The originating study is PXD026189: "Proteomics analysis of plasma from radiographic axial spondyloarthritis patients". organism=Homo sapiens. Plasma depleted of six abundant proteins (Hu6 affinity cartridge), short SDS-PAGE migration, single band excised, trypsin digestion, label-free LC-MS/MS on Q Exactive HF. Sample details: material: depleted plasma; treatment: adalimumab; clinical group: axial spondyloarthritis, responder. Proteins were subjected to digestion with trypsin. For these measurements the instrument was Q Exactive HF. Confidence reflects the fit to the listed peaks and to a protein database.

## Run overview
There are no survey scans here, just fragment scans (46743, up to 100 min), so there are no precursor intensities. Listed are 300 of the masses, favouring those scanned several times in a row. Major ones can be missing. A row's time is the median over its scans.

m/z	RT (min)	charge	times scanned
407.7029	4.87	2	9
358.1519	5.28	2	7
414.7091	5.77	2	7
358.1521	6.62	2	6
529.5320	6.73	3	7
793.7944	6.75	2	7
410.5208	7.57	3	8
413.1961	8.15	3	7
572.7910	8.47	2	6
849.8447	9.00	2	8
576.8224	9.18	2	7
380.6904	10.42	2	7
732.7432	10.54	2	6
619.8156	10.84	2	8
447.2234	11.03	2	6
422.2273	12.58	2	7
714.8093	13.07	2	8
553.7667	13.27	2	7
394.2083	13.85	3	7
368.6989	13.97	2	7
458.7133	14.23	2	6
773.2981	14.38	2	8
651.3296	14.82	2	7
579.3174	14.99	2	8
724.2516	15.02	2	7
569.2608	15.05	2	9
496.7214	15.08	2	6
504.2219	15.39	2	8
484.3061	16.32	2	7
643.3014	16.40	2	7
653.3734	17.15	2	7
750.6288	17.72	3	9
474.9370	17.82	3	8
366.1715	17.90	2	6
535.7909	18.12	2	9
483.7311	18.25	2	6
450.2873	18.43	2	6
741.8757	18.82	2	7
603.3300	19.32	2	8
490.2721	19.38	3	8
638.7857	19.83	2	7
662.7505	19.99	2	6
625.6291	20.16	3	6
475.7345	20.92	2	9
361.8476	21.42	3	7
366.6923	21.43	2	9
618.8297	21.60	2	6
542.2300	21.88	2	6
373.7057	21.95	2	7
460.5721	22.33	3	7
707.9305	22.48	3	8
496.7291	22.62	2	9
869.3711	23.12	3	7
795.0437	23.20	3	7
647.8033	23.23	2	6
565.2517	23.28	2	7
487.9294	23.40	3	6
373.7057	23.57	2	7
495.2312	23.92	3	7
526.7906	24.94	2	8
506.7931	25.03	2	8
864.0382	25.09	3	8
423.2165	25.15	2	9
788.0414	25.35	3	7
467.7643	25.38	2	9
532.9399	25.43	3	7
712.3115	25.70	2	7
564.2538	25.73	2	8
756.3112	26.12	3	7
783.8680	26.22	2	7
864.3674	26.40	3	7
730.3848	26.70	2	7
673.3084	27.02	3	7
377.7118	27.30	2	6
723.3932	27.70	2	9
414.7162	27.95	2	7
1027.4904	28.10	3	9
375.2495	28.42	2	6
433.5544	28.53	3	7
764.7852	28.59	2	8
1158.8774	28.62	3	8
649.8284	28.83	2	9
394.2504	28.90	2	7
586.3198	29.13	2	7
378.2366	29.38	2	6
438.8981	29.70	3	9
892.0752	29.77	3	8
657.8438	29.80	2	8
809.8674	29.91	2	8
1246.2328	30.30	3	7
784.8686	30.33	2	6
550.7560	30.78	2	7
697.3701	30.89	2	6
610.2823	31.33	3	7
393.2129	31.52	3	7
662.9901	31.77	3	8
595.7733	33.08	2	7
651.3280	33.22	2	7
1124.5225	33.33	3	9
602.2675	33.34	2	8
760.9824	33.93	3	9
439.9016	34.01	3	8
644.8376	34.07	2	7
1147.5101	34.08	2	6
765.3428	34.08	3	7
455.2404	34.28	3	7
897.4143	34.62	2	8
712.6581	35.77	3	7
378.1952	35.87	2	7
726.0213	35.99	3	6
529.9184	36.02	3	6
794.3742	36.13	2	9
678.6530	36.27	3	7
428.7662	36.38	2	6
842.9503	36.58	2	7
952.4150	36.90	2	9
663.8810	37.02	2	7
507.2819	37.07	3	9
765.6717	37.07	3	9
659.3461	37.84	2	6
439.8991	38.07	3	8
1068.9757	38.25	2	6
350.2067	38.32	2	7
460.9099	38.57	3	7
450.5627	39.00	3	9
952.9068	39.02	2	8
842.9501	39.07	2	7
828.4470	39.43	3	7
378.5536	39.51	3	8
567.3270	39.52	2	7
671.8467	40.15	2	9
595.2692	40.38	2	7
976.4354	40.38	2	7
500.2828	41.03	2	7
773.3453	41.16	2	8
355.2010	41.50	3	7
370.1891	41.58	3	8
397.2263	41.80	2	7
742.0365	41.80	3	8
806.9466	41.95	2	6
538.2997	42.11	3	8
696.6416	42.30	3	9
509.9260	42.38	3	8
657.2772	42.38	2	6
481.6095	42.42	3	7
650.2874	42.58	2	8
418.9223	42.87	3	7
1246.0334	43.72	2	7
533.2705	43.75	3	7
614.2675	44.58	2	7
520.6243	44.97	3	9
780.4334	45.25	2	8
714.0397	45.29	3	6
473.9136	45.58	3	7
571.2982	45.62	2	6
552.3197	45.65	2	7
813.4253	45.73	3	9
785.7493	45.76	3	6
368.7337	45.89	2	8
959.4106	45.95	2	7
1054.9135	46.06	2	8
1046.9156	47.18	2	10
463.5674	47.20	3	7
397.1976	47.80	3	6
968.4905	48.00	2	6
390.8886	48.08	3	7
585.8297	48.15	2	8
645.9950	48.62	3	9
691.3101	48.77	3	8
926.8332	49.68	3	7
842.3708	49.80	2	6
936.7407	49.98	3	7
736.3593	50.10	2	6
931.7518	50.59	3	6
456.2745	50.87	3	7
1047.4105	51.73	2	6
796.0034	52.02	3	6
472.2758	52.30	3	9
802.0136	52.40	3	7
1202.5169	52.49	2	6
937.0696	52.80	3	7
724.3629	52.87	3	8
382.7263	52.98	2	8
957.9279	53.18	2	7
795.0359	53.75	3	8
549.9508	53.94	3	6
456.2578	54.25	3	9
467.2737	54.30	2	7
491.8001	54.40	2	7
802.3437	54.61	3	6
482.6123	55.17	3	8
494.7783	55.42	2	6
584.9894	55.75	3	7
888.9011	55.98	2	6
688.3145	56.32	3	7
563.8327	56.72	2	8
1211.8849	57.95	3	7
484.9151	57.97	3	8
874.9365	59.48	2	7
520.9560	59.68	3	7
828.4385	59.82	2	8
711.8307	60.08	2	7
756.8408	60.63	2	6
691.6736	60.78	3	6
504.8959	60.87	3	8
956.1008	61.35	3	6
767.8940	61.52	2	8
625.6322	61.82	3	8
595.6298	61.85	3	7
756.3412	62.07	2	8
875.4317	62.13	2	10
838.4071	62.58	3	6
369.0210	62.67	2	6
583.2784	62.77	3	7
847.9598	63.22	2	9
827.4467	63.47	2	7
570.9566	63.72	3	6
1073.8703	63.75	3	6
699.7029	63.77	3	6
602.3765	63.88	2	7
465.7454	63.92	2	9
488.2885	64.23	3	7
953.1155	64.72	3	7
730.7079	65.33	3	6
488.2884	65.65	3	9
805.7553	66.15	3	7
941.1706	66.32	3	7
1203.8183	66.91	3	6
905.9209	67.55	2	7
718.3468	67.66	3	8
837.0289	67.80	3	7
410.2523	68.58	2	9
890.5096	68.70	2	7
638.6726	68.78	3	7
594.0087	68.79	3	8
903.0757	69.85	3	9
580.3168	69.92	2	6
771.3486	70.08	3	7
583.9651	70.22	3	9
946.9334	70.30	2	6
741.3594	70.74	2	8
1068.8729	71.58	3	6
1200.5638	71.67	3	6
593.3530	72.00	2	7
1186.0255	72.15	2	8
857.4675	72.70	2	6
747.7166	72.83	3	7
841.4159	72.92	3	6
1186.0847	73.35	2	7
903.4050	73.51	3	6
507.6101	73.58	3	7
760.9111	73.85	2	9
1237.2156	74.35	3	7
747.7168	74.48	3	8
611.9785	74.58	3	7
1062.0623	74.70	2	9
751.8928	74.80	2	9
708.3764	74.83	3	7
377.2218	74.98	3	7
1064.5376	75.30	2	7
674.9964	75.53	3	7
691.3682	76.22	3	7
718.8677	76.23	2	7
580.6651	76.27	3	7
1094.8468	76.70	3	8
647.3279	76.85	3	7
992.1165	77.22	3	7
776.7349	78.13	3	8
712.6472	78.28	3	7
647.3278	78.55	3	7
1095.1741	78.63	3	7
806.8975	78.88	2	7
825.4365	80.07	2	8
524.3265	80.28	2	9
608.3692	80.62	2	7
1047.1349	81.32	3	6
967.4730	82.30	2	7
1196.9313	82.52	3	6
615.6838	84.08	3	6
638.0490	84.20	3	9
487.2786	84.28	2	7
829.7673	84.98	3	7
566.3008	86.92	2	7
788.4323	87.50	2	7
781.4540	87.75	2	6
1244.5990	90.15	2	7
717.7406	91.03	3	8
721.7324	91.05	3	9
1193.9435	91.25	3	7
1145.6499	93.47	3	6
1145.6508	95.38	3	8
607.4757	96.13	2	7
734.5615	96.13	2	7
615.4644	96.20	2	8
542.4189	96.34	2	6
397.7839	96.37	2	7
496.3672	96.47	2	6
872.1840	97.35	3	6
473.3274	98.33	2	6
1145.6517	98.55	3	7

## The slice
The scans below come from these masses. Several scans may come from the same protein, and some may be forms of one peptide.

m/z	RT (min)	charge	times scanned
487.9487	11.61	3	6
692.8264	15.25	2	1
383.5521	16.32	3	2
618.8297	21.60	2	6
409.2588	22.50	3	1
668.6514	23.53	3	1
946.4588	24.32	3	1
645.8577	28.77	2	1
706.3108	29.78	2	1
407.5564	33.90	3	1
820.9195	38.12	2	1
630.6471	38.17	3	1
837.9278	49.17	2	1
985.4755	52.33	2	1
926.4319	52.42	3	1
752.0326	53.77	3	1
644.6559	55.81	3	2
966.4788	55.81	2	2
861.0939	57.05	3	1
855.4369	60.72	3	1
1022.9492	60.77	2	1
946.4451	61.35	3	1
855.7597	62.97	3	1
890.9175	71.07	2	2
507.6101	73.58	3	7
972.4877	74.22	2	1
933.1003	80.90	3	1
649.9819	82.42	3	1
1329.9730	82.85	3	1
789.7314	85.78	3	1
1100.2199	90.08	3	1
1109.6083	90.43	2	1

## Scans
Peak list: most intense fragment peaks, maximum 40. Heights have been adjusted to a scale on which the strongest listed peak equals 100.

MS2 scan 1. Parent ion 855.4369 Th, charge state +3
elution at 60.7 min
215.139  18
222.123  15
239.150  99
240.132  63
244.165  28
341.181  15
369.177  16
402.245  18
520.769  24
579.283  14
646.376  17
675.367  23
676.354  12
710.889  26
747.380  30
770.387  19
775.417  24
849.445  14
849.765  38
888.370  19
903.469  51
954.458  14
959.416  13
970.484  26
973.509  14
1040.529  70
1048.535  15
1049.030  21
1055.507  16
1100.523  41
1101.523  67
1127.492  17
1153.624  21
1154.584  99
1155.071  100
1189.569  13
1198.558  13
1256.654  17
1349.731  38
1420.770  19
Fragment matches:
- 402.245: y4
- 646.376: y6
- 775.417: y7
- 903.469: y8
- 1040.529: y9
- 520.769: y9(2+)
- 1153.624: y10
- 1349.731: y12
- 675.367: y12(2+)
- 1420.770: y13
- 710.889: y13(2+)
- 970.484: y17(2+)
- 1048.535: y19(2+)
- 1154.584: y21(2+)
- 239.150: b2-H2O
- 240.132: b2-NH3
- 1127.492: b10-NH3
- 1101.523: b20-H2O(2+)
- 849.765: precursor-NH3(3+)
- 341.181: int. KPD
- 369.177: int. PDGV
- 1049.030: y19(2+)+i
Peptide call: QKPDGVFQEDAPVIHQEMIGGLR
Conf.: 0.99
Also possible: none
Protein: Complement C3 (C3, P01024)

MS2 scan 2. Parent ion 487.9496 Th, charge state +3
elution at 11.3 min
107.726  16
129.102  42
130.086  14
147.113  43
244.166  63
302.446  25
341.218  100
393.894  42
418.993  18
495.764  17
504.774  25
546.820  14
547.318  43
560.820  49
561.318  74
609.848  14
Fragment matches:
- 147.113: y1
- 244.166: y2
- 341.218: y3
- 504.774: b8(2+)
- 561.318: b9(2+)
- 609.848: b10(2+)
- 129.102: y1-H2O
- 130.086: y1-NH3
- 495.764: b8-H2O(2+)
Peptide call: RRHQQ[+0.9840]TVTIPPK
Conf.: 0.40
Also possible: RRHQ[+0.9840]QTVTIPPK, probability 0.30
The peaks do not settle the modification site.
Protein: Complement C3 (C3, P01024), if the peptide is right

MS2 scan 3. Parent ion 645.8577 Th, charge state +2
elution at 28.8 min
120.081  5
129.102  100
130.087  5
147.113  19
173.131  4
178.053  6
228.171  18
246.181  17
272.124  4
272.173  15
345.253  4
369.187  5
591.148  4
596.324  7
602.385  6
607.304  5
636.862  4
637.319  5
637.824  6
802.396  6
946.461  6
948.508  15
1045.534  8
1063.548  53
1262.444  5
Fragment matches:
- 147.113: y1
- 246.181: y2
- 345.253: y3
- 602.385: y6
- 948.508: y9
- 1063.548: y10
- 596.324: y11(2+)
- 228.171: b2
- 946.461: b9
- 1045.534: b10
- 129.102: y1-H2O
- 130.087: y1-NH3
- 636.862: precursor-H2O(2+)
Peptide call: VKDSC[+57.0215]VGSLVVK
Conf.: 0.99
Also possible: none
Protein: Complement C3 (C3, P01024)

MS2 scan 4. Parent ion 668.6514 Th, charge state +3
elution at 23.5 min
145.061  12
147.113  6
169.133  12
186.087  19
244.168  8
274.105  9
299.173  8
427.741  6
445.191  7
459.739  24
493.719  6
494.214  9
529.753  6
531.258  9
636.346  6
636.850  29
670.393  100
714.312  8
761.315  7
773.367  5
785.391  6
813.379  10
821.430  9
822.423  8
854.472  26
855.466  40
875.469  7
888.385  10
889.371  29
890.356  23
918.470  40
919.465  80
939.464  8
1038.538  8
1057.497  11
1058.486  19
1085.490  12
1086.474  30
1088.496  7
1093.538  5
Fragment matches:
- 147.113: y1
- 636.346: y5
- 821.430: y7
- 918.470: y8
- 459.739: y8(2+)
- 822.423: y14(2+)
- 145.061: b2
- 274.105: b3
- 761.315: b7
- 890.356: b8
- 1086.474: b10
- 854.472: y8-CH4SO
- 427.741: y8-CH4SO(2+)
- 1058.486: a10
Peptide call: SGQ[+0.9840]SEDRQ[+0.9840]PVPGQQM[+15.9949]TLK
Conf.: 0.50
Also possible: SGQ[+0.9840]SEDRQPVPGQQM[+15.9949]TLK via the M+1 peak, probability 0.45
A deamidated peptide is hard to tell from a heavier isotope of the unmodified one.
Protein: Complement C3 (C3, P01024)

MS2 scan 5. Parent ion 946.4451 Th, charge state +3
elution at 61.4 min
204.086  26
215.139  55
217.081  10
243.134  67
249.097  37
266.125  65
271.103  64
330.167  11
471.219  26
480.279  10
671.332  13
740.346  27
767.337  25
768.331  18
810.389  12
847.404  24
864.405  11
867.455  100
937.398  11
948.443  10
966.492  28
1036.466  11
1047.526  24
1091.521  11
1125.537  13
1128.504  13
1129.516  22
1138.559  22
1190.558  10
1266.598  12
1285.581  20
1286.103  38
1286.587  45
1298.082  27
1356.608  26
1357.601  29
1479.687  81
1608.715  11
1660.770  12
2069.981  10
Fragment matches:
- 271.103: y2
- 471.219: y4
- 671.332: y6
- 867.455: y8
- 1138.559: y11
- 1660.770: y16
- 1125.537: y21(2+)
- 1298.082: y24(2+)
- 243.134: b2
- 330.167: b3
- 215.139: a2
Peptide call: LESEETM[+15.9949]VLEAHDAQGDVPVTVTVHD
Conf.: 0.90
Also possible: none
Protein: Complement C3 (C3, P01024)

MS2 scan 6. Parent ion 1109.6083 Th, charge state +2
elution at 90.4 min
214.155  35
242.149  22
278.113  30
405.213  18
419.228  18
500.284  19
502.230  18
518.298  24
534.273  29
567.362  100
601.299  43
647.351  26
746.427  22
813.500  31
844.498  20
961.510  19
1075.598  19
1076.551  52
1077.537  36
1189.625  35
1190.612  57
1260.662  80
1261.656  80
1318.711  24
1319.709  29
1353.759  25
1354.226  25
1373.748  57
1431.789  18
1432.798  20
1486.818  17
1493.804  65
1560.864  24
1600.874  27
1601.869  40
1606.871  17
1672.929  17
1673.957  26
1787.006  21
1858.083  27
Fragment matches:
- 534.273: y5
- 647.351: y6
- 746.427: y7
- 961.510: y9
- 1076.551: y10
- 1189.625: y11
- 1260.662: y12
- 1373.748: y13
- 1486.818: y14
- 1600.874: y15
- 518.298: b5
- 844.498: b8
- 500.284: b5-H2O
- 419.228: int. FSLA
- 1261.656: y12+i
- 1601.869: y15+i
Peptide call: VFSLAVNLIAIDSQVLC[+57.0215]GAVK via the M+1 peak
Conf.: 0.50
Also possible: VFSLAVN[+0.9840]LIAIDSQVLC[+57.0215]GAVK, probability 0.35
A deamidated peptide is hard to tell from a heavier isotope of the unmodified one.
Protein: Complement C3 (C3, P01024)

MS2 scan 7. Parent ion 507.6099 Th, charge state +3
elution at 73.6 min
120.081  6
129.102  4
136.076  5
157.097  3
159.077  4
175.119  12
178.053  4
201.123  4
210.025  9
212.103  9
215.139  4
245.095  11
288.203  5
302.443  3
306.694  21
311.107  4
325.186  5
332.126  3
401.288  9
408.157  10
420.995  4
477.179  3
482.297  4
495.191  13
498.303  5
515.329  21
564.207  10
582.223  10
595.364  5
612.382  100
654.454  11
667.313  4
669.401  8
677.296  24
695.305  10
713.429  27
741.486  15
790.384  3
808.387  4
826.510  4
Fragment matches:
- 175.119: y1
- 288.203: y2
- 401.288: y3
- 515.329: y4
- 612.382: y5
- 306.694: y5(2+)
- 713.429: y6
- 826.510: y7
- 332.126: b3
- 495.191: b4
- 582.223: b5
- 695.305: b6
- 808.387: b7
- 498.303: y4-NH3
- 477.179: b4-H2O
- 564.207: b5-H2O
- 677.296: b6-H2O
- 790.384: b7-H2O
- 157.097: a2
- 667.313: a6
- 201.123: int. SI
- 212.103: int. PN
- 215.139: int. IT
- 245.095: int. PM[+15.9949]
- 311.107: int. M[+15.9949]Y
- 325.186: int. PNI
- 408.157: int. PM[+15.9949]Y
- 136.076: immonium Y
Peptide call: SPM[+15.9949]YSIITPNILR
Conf.: 0.95
Also possible: none
Protein: Complement C3 (C3, P01024)

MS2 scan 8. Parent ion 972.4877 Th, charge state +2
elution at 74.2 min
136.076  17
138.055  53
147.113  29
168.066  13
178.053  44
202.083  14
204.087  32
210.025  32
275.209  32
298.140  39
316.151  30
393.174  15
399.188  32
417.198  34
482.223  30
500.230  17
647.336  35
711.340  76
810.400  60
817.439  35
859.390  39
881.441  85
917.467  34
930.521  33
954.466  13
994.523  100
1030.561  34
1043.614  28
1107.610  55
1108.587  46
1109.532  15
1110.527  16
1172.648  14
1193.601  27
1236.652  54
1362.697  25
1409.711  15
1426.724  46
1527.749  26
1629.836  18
Fragment matches:
- 147.113: y1
- 275.209: y2
- 711.340: y6
- 810.400: y7
- 881.441: y8
- 994.523: y9
- 1107.610: y10
- 1236.652: y11
- 1426.724: y12
- 316.151: b3
- 417.198: b4
- 647.336: y6-CH4SO
- 817.439: y8-CH4SO
- 930.521: y9-CH4SO
- 1043.614: y10-CH4SO
- 1172.648: y11-CH4SO
- 1409.711: y12-NH3
- 298.140: b3-H2O
- 399.188: b4-H2O
- 393.174: int. TTW[+3.9949]
Peptide call: DSITTW[+3.9949]EILAVSM[+15.9949]SDKK
Conf.: 0.90
Also possible: none
Protein: Complement C3 (C3, P01024)

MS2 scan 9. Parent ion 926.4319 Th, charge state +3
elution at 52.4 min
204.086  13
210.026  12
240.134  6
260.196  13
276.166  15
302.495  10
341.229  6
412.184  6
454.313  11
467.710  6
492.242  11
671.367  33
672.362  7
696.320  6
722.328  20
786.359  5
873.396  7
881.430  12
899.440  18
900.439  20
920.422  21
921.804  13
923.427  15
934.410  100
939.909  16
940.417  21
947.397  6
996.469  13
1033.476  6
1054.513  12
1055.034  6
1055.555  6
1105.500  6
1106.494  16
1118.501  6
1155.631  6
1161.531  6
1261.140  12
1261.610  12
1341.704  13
Fragment matches:
- 276.166: y2
- 492.242: y4
- 722.328: y6
- 934.410: y8
- 467.710: y8(2+)
- 1033.476: y9
- 1161.531: y10
- 939.909: y17(2+)
- 996.469: y18(2+)
- 1118.501: y20(2+)
- 786.359: b7
- 899.440: b8
- 881.430: b8-H2O
- 920.422: precursor-H2O(3+)
- 900.439: b8+i
- 940.417: y17(2+)+i
Peptide call: EGVQKEDIPPADLSDQVPDTESETR + a sodium ion in place of a proton (+21.982 Da) (site open)
Conf.: 0.40
Also possible: none
Protein: Complement C3 (C3, P01024), if the peptide is right

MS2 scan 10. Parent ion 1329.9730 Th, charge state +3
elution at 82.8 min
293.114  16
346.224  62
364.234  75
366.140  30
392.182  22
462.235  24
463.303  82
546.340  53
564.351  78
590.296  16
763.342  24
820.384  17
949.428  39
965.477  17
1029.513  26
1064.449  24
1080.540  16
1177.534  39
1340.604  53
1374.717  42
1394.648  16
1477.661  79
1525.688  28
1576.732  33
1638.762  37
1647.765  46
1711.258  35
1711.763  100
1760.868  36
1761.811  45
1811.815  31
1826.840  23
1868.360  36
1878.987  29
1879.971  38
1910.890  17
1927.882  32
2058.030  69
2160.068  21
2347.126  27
Fragment matches: no assignments
Peptide call: none found

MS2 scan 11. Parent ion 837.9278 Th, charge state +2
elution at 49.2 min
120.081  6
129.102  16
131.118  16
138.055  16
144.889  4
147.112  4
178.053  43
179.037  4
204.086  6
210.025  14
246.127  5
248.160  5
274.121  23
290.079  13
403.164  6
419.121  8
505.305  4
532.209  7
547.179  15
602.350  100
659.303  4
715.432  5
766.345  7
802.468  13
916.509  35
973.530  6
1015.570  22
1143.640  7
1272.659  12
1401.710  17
Fragment matches:
- 147.112: y1
- 248.160: y2
- 505.305: y5
- 602.350: y6
- 715.432: y7
- 802.468: y8
- 916.509: y9
- 1015.570: y10
- 1143.640: y11
- 1272.659: y12
- 1401.710: y13
- 274.121: b2
- 403.164: b3
- 532.209: b4
- 129.102: y1-H2O
- 246.127: a2
- 290.079: int. C[+57.0215]E
- 419.121: int. C[+57.0215]EE
- 547.179: int. C[+57.0215]EEQ
Peptide call: IC[+57.0215]EEQVNSLPGSITK
Conf.: 0.90
Also possible: none
Protein: Complement C3 (C3, P01024)

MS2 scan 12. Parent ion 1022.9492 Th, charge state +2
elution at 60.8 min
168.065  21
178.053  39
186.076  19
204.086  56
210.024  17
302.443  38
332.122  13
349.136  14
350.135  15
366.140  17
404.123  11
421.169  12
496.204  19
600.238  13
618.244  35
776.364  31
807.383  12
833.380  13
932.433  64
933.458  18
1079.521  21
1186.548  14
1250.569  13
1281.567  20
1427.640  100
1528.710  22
Fragment matches:
- 349.136: y4
- 496.204: y5
- 1186.548: y12
- 1427.640: y15
- 1528.710: y16
- 618.244: b6
- 600.238: b6-H2O
- 350.135: int. DYA
- 421.169: int. FSDA
Peptide call: ADIGC[+57.0215]TPGSGKDYAGVFSDAG
Conf.: 0.90
Also possible: none
Protein: Complement C3 (C3, P01024)

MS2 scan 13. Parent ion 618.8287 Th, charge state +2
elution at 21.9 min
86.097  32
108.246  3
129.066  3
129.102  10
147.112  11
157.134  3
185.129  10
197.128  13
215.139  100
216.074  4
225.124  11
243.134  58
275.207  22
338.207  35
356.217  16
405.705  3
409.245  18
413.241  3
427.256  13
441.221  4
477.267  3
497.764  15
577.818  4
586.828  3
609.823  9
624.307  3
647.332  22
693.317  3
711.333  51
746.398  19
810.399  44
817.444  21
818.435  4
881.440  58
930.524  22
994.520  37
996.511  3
Relative to scan 8, the neutral mass is about 707.32 Da lighter. Recurring here: scan 8's y1, y2, y6, y7, y8 and y9.
Fragment matches:
- 147.112: y1
- 275.207: y2
- 477.267: y4
- 624.307: y5
- 711.333: y6
- 810.399: y7
- 405.705: y7(2+)
- 881.440: y8
- 441.221: y8(2+)
- 994.520: y9
- 497.764: y9(2+)
- 243.134: b2
- 356.217: b3
- 427.256: b4
- 129.102: y1-H2O
- 647.332: y6-CH4SO
- 693.317: y6-H2O
- 746.398: y7-CH4SO
- 817.444: y8-CH4SO
- 930.524: y9-CH4SO
- 225.124: b2-H2O
- 338.207: b3-H2O
- 409.245: b4-H2O
- 215.139: a2
- 586.828: precursor-CH4SO(2+)
- 609.823: precursor-H2O(2+)
- 157.134: int. LA-CO
- 185.129: int. LA
- 86.097: immonium L/I
Peptide call: EILAVSM[+15.9949]SDKK
Conf.: 0.99
Also possible: none
Protein: Complement C3 (C3, P01024)

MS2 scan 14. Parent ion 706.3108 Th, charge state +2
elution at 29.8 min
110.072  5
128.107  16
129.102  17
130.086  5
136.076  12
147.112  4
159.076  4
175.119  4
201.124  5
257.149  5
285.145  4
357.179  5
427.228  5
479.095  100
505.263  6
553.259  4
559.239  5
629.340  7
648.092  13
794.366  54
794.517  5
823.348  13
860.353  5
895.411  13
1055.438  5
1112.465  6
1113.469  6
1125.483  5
Fragment matches:
- 553.259: y5
- 794.366: y8
- 895.411: y9
- 1055.438: y10
- 1112.465: y11
- 357.179: b4
- 159.076: a2
- 427.228: int. PGSGK
- 136.076: immonium Y
- 1113.469: y11+i
Peptide call: ADIGC[+57.0215]TPGSGKDYA
Conf.: 0.90
Also possible: none
Protein: Complement C3 (C3, P01024)

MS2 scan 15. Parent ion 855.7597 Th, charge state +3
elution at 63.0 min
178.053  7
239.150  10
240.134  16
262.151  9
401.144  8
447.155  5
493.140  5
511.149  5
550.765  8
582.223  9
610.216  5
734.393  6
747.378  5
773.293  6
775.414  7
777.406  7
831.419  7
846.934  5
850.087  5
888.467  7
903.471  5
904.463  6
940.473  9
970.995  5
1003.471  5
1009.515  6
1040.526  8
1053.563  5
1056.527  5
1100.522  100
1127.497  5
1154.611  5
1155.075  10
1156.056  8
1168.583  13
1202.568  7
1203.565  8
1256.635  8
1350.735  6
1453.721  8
Against scan 1, this peptide measures about 0.97 Da heavier. The peaks in common include scan 1's y7. Shifted by that mass, divided by the ion's charge: scan 1's y10 to 1154.611, y21(2+) to 1155.075.
Fragment matches:
- 775.414: y7
- 904.463: y8
- 1154.611: y10
- 1350.735: y12
- 970.995: y17(2+)
- 1155.075: y21(2+)
- 831.419: b15(2+)
- 1040.526: y19-NH3(2+)
- 239.150: b2-H2O
- 240.134: b2-NH3
- 1127.497: b10-NH3
- 850.087: precursor-NH3(3+)
Peptide call: QKPDGVFQEDAPVIHQ[+0.9840]EMIGGLR
Conf.: 0.85
Also possible: none
Protein: Complement C3 (C3, P01024)

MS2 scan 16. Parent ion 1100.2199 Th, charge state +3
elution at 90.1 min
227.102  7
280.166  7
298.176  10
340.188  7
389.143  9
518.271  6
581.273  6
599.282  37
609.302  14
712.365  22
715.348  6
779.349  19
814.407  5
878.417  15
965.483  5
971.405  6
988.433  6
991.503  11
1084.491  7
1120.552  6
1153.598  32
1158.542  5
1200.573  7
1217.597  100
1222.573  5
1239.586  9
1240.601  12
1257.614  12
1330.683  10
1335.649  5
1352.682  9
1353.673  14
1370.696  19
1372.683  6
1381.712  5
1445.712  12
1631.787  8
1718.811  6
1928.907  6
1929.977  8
Fragment matches:
- 518.271: y4
- 779.349: y6
- 878.417: y7
- 991.503: y8
- 1120.552: y9
- 1217.597: y10
- 609.302: y10(2+)
- 1330.683: y11
- 1445.712: y12
- 1631.787: y13
- 1718.811: y14
- 988.433: b9
- 1158.542: b11
- 1257.614: b12
- 1370.696: b13
- 715.348: y6-CH4SO
- 1153.598: y10-CH4SO
- 1200.573: y10-NH3
- 1381.712: y12-CH4SO
- 971.405: b9-NH3
- 1084.491: b10-NH3
- 1239.586: b12-H2O
- 1352.682: b13-H2O
- 1353.673: b13-NH3
- 227.102: int. PE
- 280.166: int. PLS-H2O
- 298.176: int. PLS
- 340.188: int. IPE
- 389.143: int. SWD
- 599.282: int. PLSWD
- 712.365: int. PLSWDI
Peptide call: QDSLSSQNQLGVLPLSWDIPELVNM[+15.9949]GQWK
Conf.: 0.99
Also possible: none
Protein: Complement C3 (C3, P01024)

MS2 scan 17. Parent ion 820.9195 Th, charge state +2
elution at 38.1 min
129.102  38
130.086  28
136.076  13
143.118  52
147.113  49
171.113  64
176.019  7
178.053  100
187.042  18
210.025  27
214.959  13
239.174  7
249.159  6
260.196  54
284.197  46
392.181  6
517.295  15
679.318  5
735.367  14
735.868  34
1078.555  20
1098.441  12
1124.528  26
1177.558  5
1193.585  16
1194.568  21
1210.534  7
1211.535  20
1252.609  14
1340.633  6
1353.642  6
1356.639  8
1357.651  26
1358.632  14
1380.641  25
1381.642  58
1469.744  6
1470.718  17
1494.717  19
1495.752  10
Fragment matches:
- 147.113: y1
- 260.196: y2
- 517.295: y4
- 1194.568: y9
- 1357.651: y10
- 679.318: y10(2+)
- 1470.718: y11
- 735.868: y11(2+)
- 171.113: b2
- 284.197: b3
- 1124.528: b9
- 1252.609: b10
- 1381.642: b11
- 1494.717: b12
- 129.102: y1-H2O
- 130.086: y1-NH3
- 1177.558: y9-NH3
- 1340.633: y10-NH3
- 143.118: a2
- 1353.642: a11
- 136.076: immonium Y
Peptide call: AVLYNYRQ[+0.9840]N[+0.9840]QELK
Conf.: 0.85
Also possible: AVLYN[+0.9840]YRQN[+0.9840]QELK, probability 0.05
The peaks do not settle the modification site.
Protein: Complement C3 (C3, P01024)

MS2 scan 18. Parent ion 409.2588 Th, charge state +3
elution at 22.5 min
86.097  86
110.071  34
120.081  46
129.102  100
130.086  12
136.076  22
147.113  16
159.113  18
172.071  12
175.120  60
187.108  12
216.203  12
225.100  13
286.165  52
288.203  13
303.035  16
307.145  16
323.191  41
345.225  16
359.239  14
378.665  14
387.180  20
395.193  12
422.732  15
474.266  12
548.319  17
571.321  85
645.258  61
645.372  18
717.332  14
Fragment matches:
- 175.120: y1
- 288.203: y2
- 345.225: y3
- 474.266: y4
- 571.321: y5
- 286.165: y5(2+)
- 86.097: immonium L/I
Peptide call: KSLKVVPEGIR
Conf.: 0.99
Also possible: none
Protein: Complement C3 (C3, P01024)

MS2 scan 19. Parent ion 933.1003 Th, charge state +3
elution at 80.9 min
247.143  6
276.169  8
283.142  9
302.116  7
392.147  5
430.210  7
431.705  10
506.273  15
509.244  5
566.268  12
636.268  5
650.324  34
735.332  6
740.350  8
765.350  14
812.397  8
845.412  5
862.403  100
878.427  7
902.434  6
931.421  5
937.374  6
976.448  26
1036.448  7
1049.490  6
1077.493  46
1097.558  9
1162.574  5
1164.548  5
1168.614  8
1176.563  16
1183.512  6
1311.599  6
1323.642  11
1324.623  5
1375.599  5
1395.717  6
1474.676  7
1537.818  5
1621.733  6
Fragment matches:
- 506.273: y4
- 650.324: y6
- 765.350: y7
- 862.403: y8
- 431.705: y8(2+)
- 976.448: y9
- 1077.493: y10
- 1176.563: y11
- 1323.642: y12
- 740.350: b6
- 1375.599: b11
- 1474.676: b12
- 1621.733: b13
- 1311.599: b11-CH4SO
- 902.434: b15-H2O(2+)
- 283.142: a2
- 247.143: int. VF
- 276.169: int. FK
- 302.116: int. PGM[+15.9949]
- 392.147: int. DLM[+31.9898]
- 430.210: int. KPGM[+15.9949]
- 509.244: int. M[+31.9898]VFV
- 636.268: int. PFDLM[+31.9898]
- 735.332: int. PFDLM[+31.9898]V
Peptide call: YFKPGM[+15.9949]PFDLM[+31.9898]VFVTNPDGSPAYR
Conf.: 0.25
Also possible: YFKP[+15.9949]GMPFDLM[+31.9898]VFVTNPDGSPAYR, probability 0.15
The peaks do not settle the modification site.
Protein: Complement C3 (C3, P01024), if the peptide is right

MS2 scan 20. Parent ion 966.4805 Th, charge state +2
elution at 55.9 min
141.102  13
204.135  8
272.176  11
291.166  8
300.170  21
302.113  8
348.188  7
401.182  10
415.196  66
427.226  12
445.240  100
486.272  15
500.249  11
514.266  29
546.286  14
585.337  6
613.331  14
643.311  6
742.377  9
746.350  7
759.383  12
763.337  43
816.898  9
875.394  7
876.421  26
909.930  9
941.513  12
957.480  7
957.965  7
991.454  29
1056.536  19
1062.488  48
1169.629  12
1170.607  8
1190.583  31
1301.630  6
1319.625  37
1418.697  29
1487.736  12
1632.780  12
Fragment matches:
- 204.135: y2
- 291.166: y3
- 348.188: y4
- 445.240: y5
- 546.286: y6
- 763.337: y8
- 876.421: y9
- 991.454: y10
- 1062.488: y11
- 1190.583: y12
- 1319.625: y13
- 1418.697: y14
- 759.383: y15(2+)
- 1632.780: y16
- 816.898: y16(2+)
- 909.930: y17(2+)
- 300.170: b2
- 415.196: b3
- 514.266: b4
- 613.331: b5
- 742.377: b6
- 941.513: b8
- 1056.536: b9
- 1169.629: b10
- 1487.736: b13
- 427.226: y5-H2O
- 1301.630: y13-H2O
- 272.176: a2
- 486.272: a4
- 585.337: a5
- 957.480: precursor-H2O(2+)
- 957.965: precursor-NH3(2+)
- 302.113: int. WD
- 401.182: int. WDV
- 500.249: int. WDVV
Peptide call: IWDVVEKADIGC[+57.0215]TPGSGK
Conf.: 0.99
Also possible: none
Protein: Complement C3 (C3, P01024)

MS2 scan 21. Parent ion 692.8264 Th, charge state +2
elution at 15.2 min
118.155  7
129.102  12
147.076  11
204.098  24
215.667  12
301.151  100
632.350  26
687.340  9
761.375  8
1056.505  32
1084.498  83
Fragment matches:
- 147.076: y1
- 204.098: y2
- 301.151: y3
- 1084.498: b10
- 1056.505: a10
Peptide call: SGQSEDRQPVPGQ
Conf.: 0.85
Also possible: none
Protein: Complement C3 (C3, P01024)

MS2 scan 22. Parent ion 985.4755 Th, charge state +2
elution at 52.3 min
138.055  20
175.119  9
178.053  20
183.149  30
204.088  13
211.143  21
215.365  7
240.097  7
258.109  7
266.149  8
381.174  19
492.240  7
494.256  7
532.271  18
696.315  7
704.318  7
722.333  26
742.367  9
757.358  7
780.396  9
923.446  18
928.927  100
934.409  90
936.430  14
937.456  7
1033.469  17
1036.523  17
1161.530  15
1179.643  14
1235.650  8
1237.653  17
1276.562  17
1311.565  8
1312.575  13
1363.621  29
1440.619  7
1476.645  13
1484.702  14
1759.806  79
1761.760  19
Fragment matches:
- 175.119: y1
- 492.240: y4
- 722.333: y6
- 934.409: y8
- 1033.469: y9
- 1161.530: y10
- 1276.562: y11
- 1363.621: y12
- 1759.806: y16
- 928.927: y17(2+)
- 211.143: b2
- 494.256: b5
- 937.456: b9
- 1036.523: b10
- 704.318: y6-H2O
- 183.149: a2
- 266.149: int. PPA
- 381.174: int. PPAD
Peptide call: IPPADLSDQVPDTESETR
Conf.: 0.99
Also possible: none
Protein: Complement C3 (C3, P01024)

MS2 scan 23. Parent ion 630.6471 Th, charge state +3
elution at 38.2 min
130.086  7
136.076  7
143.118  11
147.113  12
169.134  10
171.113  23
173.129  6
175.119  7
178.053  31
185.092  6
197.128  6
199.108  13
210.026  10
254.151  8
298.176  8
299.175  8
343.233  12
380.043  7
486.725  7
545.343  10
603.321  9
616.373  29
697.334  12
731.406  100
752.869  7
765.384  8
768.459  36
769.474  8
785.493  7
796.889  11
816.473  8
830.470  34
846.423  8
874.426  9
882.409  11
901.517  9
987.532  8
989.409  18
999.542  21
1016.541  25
Fragment matches:
- 147.113: y1
- 545.343: y4
- 616.373: y5
- 731.406: y6
- 830.470: y7
- 901.517: y8
- 1016.541: y9
- 697.334: y12(2+)
- 796.889: y14(2+)
- 846.423: y15(2+)
- 199.108: b2
- 298.176: b3
- 989.409: b9
- 130.086: y1-NH3
- 171.113: a2
- 169.134: int. PV-CO
- 197.128: int. PV
Peptide call: TPVAQM[+15.9949]TEDAVDAERLK
Conf.: 0.99
Also possible: none
Protein: Complement C3 (C3, P01024)

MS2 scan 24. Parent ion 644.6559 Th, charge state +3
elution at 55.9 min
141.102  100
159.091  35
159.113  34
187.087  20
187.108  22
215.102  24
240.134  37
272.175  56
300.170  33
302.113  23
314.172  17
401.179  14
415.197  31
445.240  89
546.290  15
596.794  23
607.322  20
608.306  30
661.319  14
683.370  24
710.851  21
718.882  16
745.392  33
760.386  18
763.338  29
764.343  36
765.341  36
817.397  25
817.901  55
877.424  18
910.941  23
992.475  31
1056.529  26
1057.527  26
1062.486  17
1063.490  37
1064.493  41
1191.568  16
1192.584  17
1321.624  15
Same neutral mass as scan 20, at another charge and at about the same time. Recurring here: that scan's b2, b3, b9, y5, y6, y8 and y11.
Fragment matches:
- 445.240: y5
- 546.290: y6
- 763.338: y8
- 1062.486: y11
- 300.170: b2
- 415.197: b3
- 1056.529: b9
- 187.108: y2-NH3
- 272.175: a2
- 314.172: int. DVV
- 401.179: int. WDV
- 159.091: immonium W
- 1057.527: b9+i
Peptide call: IWDVVEKADIGC[+57.0215]TPGSGK
Conf.: 0.90
Also possible: none
Protein: Complement C3 (C3, P01024)

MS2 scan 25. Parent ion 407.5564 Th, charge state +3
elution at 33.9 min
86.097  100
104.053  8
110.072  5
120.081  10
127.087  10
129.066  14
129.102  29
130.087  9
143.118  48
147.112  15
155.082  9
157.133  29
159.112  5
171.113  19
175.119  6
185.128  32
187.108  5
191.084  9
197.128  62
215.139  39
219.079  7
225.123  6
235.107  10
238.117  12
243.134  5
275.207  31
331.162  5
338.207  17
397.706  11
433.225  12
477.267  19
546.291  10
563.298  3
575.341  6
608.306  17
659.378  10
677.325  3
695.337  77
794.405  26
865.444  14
Compared with scan 13, the neutral mass is about 16.00 Da lighter. The peaks in common include that scan's b2, y1, y2 and y4. Shifted by that mass, divided by the ion's charge: that scan's y5 to 608.306, y6 to 695.337, y7 to 794.405, y7(2+) to 397.706, y8 to 865.444.
Fragment matches:
- 147.112: y1
- 275.207: y2
- 477.267: y4
- 608.306: y5
- 695.337: y6
- 794.405: y7
- 397.706: y7(2+)
- 865.444: y8
- 433.225: y8(2+)
- 243.134: b2
- 129.102: y1-H2O
- 130.087: y1-NH3
- 187.108: y3-NH3(2+)
- 677.325: y6-H2O
- 225.123: b2-H2O
- 338.207: b3-H2O
- 215.139: a2
- 143.118: int. AV-CO
- 157.133: int. LA-CO
- 171.113: int. AV
- 185.128: int. LA
- 191.084: int. SM-CO
- 219.079: int. SM
- 331.162: int. SDK
- 86.097: immonium L/I
- 104.053: immonium M
Peptide call: EILAVSMSDKK
Conf.: 0.99
Also possible: none
Protein: Complement C3 (C3, P01024)

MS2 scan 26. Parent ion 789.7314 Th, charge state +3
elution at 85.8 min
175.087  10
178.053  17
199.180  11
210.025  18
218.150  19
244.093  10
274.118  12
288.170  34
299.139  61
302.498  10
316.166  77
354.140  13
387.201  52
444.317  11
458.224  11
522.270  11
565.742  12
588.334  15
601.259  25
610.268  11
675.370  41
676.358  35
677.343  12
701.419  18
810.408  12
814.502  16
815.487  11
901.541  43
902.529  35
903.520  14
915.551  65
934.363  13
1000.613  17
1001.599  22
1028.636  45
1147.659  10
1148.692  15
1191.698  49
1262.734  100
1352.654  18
Fragment matches:
- 218.150: y2
- 588.334: y5
- 675.370: y6
- 901.541: y8
- 1000.613: y9
- 1147.659: y10
- 601.259: b5
- 934.363: b8
- 610.268: b11(2+)
- 458.224: y4-NH3
- 565.742: b10-H2O(2+)
Peptide call: N[+0.9840]NNEKDM[+15.9949]ALTAFVLISLQEAK via the M+1 peak
Conf.: 0.85
Also possible: none
Protein: Complement C3 (C3, P01024)

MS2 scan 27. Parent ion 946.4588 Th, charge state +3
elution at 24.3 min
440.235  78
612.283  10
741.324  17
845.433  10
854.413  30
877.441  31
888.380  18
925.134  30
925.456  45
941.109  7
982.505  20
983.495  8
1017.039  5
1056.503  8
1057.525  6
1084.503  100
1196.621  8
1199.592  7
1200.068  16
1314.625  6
Fragment matches:
- 440.235: y4
- 612.283: y6
- 741.324: y7
- 854.413: y8
- 982.505: y9
- 1196.621: y11
- 877.441: y16(2+)
- 888.380: b8
- 1084.503: b10
- 845.433: y16-CH4SO(2+)
- 1056.503: a10
Peptide call: SGQSEDRQPVPGQQM[+15.9949]TLKIEGDHGAR
Conf.: 0.90
Also possible: none
Protein: Complement C3 (C3, P01024)

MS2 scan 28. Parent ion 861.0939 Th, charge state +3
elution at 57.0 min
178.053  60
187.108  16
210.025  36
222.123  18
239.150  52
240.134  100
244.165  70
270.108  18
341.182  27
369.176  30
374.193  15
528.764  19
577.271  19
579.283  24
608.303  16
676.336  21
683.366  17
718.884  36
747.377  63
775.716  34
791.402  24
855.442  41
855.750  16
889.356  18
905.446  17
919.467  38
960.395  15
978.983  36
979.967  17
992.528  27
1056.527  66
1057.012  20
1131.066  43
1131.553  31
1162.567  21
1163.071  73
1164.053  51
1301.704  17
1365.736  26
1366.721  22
Against scan 15, this peptide measures about 16.00 Da heavier. Shifted by that mass, divided by the ion's charge: scan 15's y7 to 791.402, y17(2+) to 978.983, y21(2+) to 1163.071.
Fragment matches:
- 791.402: y7
- 919.467: y8
- 1056.527: y9
- 528.764: y9(2+)
- 1365.736: y12
- 683.366: y12(2+)
- 718.884: y13(2+)
- 905.446: y16(2+)
- 978.983: y17(2+)
- 1057.012: y19(2+)
- 1163.071: y21(2+)
- 775.716: y21(3+)
- 992.528: y9-CH4SO
- 1131.066: y21-CH4SO(2+)
- 239.150: b2-H2O
- 240.134: b2-NH3
- 608.303: b6-NH3
- 270.108: int. PDG
- 341.182: int. KPD
- 369.176: int. PDGV
Peptide call: QKPDGVFQ[+0.9840]EDAPVIHQEM[+15.9949]IGGLR
Conf.: 0.85
Also possible: none
Protein: Complement C3 (C3, P01024)

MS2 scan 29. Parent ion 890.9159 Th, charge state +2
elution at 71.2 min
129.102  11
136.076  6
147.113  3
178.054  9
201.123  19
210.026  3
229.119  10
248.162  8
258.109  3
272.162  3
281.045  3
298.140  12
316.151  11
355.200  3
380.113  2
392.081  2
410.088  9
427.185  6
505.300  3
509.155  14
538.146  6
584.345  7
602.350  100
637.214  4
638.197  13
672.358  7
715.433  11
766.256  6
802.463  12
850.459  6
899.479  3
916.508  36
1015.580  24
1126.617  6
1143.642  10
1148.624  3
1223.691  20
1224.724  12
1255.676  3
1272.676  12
Against scan 11, this peptide measures about 105.98 Da heavier. The peaks in common include that scan's y5, y6, y7, y8, y9, y10, y11 and y12. Moved by the same mass: that scan's b4 to 638.197 (b5 here).
Fragment matches:
- 147.113: y1
- 248.162: y2
- 505.300: y5
- 602.350: y6
- 715.433: y7
- 802.463: y8
- 916.508: y9
- 1015.580: y10
- 1143.642: y11
- 1272.676: y12
- 229.119: b2
- 380.113: b3
- 509.155: b4
- 638.197: b5
- 766.256: b6
- 129.102: y1-H2O
- 584.345: y6-H2O
- 899.479: y9-NH3
- 1126.617: y11-NH3
- 201.123: a2
- 258.109: int. EQ
- 281.045: int. C[+47.9847]E
- 355.200: int. SLPG
- 410.088: int. C[+47.9847]EE
- 538.146: int. C[+47.9847]EEQ
Peptide call: DIC[+47.9847]EEQVNSLPGSITK
Conf.: 0.90
Also possible: none
Protein: Complement C3 (C3, P01024)

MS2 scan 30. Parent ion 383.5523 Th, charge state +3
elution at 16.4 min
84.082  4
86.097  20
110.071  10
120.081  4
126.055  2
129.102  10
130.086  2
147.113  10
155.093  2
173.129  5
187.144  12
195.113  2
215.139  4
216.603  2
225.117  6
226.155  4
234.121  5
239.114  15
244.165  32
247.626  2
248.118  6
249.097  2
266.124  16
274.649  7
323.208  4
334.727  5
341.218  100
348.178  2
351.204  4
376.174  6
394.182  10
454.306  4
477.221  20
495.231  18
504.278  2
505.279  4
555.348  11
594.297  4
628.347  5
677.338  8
Fragment matches:
- 147.113: y1
- 244.165: y2
- 341.218: y3
- 454.306: y4
- 555.348: y5
- 266.124: b2
- 394.182: b3
- 495.231: b4
- 248.118: b4(2+)
- 594.297: b5
- 348.178: b6(2+)
- 129.102: y1-H2O
- 130.086: y1-NH3
- 226.155: y2-H2O
- 323.208: y3-H2O
- 249.097: b2-NH3
- 376.174: b3-H2O
- 477.221: b4-H2O
- 239.114: b4-H2O(2+)
- 677.338: b6-H2O
- 187.144: int. TI-CO
- 195.113: int. PP
- 215.139: int. TI
- 84.082: immonium K-NH3
- 86.097: immonium L/I
- 110.071: immonium H
Peptide call: HQQTVTIPPK
Conf.: 0.99
Also possible: none
Protein: Complement C3 (C3, P01024)

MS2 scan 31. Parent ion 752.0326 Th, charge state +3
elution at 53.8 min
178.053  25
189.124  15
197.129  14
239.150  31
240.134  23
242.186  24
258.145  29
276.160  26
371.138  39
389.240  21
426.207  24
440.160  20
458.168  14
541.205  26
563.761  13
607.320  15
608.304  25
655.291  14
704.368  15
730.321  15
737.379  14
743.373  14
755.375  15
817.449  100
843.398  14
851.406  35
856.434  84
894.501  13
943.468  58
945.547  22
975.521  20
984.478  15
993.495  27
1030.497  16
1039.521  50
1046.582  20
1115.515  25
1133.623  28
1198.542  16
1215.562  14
Compared with scan 1, this peptide measures about 310.21 Da lighter. Moved by the same mass: that scan's y9 to 730.321 (y6 here), y10 to 843.398 (y7 here), y12 to 1039.521 (y9 here).
Fragment matches:
- 189.124: y2
- 730.321: y6
- 843.398: y7
- 1039.521: y9
- 1215.562: b11
- 975.521: y9-CH4SO
- 239.150: b2-H2O
- 240.134: b2-NH3
- 607.320: b6-H2O
- 608.304: b6-NH3
- 755.375: b7-NH3
- 563.761: b10-H2O(2+)
- 1198.542: b11-NH3
- 704.368: int. PVIHQE
Peptide call: QKPDGVFQEDAPVIHQEM[+15.9949]IG
Conf.: 0.60
Also possible: none
Protein: Complement C3 (C3, P01024), if the peptide is right

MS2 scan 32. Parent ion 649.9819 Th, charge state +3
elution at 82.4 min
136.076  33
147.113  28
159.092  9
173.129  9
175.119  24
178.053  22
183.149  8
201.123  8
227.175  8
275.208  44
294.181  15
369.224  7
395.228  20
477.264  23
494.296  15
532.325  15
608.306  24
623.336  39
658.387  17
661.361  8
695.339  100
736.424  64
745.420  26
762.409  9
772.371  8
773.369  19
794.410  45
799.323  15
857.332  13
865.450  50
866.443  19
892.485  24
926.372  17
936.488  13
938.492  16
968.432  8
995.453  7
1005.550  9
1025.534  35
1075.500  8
Relative to scan 25, this peptide measures about 727.28 Da heavier. The peaks in common include scan 25's y1, y2, y4, y5, y6, y7 and y8.
Fragment matches:
- 147.113: y1
- 275.208: y2
- 477.264: y4
- 608.306: y5
- 695.339: y6
- 794.410: y7
- 865.450: y8
- 857.332: b7
- 159.092: immonium W
Peptide call: DSITTWEILAVSMSDKK + an aluminium ion in place of three protons (+23.958 Da) (site open)
Conf.: 0.90
Also possible: none
Protein: Complement C3 (C3, P01024)

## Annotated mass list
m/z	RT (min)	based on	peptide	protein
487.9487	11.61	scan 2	RRHQQ[+0.9840]TVTIPPK (only a guess)	C3, if the peptide is right
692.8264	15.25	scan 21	SGQSEDRQPVPGQ	C3
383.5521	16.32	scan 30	HQQTVTIPPK	C3
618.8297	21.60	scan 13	EILAVSM[+15.9949]SDKK	C3
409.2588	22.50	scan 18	KSLKVVPEGIR	C3
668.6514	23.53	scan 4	SGQ[+0.9840]SEDRQ[+0.9840]PVPGQQM[+15.9949]TLK (uncertain)	C3
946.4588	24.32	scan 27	SGQSEDRQPVPGQQM[+15.9949]TLKIEGDHGAR	C3
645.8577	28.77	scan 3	VKDSC[+57.0215]VGSLVVK	C3
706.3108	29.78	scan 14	ADIGC[+57.0215]TPGSGKDYA	C3
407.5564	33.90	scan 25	EILAVSMSDKK	C3
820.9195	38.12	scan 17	AVLYNYRQ[+0.9840]N[+0.9840]QELK (site uncertain)	C3
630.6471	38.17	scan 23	TPVAQM[+15.9949]TEDAVDAERLK	C3
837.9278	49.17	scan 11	IC[+57.0215]EEQVNSLPGSITK	C3
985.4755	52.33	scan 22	IPPADLSDQVPDTESETR	C3
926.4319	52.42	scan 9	EGVQKEDIPPADLSDQVPDTESETR and a sodium ion in place of a proton (+21.982 Da), position not fixed by the fragments (only a guess)	C3, if the peptide is right
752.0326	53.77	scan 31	QKPDGVFQEDAPVIHQEM[+15.9949]IG (uncertain)	C3, if the peptide is right
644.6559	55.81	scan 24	IWDVVEKADIGC[+57.0215]TPGSGK	C3
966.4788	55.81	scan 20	IWDVVEKADIGC[+57.0215]TPGSGK	C3
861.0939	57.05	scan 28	QKPDGVFQ[+0.9840]EDAPVIHQEM[+15.9949]IGGLR	C3
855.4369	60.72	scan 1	QKPDGVFQEDAPVIHQEMIGGLR	C3
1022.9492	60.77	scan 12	ADIGC[+57.0215]TPGSGKDYAGVFSDAG	C3
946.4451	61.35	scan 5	LESEETM[+15.9949]VLEAHDAQGDVPVTVTVHD	C3
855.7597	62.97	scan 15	QKPDGVFQEDAPVIHQ[+0.9840]EMIGGLR	C3
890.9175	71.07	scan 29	DIC[+47.9847]EEQVNSLPGSITK	C3
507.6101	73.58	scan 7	SPM[+15.9949]YSIITPNILR	C3
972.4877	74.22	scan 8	DSITTW[+3.9949]EILAVSM[+15.9949]SDKK	C3
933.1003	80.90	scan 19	YFKPGM[+15.9949]PFDLM[+31.9898]VFVTNPDGSPAYR (only a guess)	C3, if the peptide is right
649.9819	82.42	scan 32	DSITTWEILAVSMSDKK with an aluminium ion in place of three protons (+23.958 Da) (unlocalised)	C3
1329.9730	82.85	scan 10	unknown	-
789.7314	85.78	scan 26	N[+0.9840]NNEKDM[+15.9949]ALTAFVLISLQEAK via the M+1 peak	C3
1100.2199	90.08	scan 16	QDSLSSQNQLGVLPLSWDIPELVNM[+15.9949]GQWK	C3
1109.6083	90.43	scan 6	VFSLAVNLIAIDSQVLC[+57.0215]GAVK via the M+1 peak (uncertain)	C3

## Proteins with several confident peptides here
- Scans 1, 3, 4, 5, 6, 7, 8, 11, 12, 13, 14, 15, 16, 17, 18, 20, 21, 22, 23, 24, 25, 26, 27, 28, 29, 30 and 32: 22 peptides of Complement C3 (C3, P01024). These scans cover residues 23-61, 177-205, 555-592, 616-643, 797-813, 849-861, 882-891, 927-937, 962-979, 985-1001, 1085-1105 and 1112-1171 of its 1663 residues. Scans 2, 9, 19 and 31 may belong here too.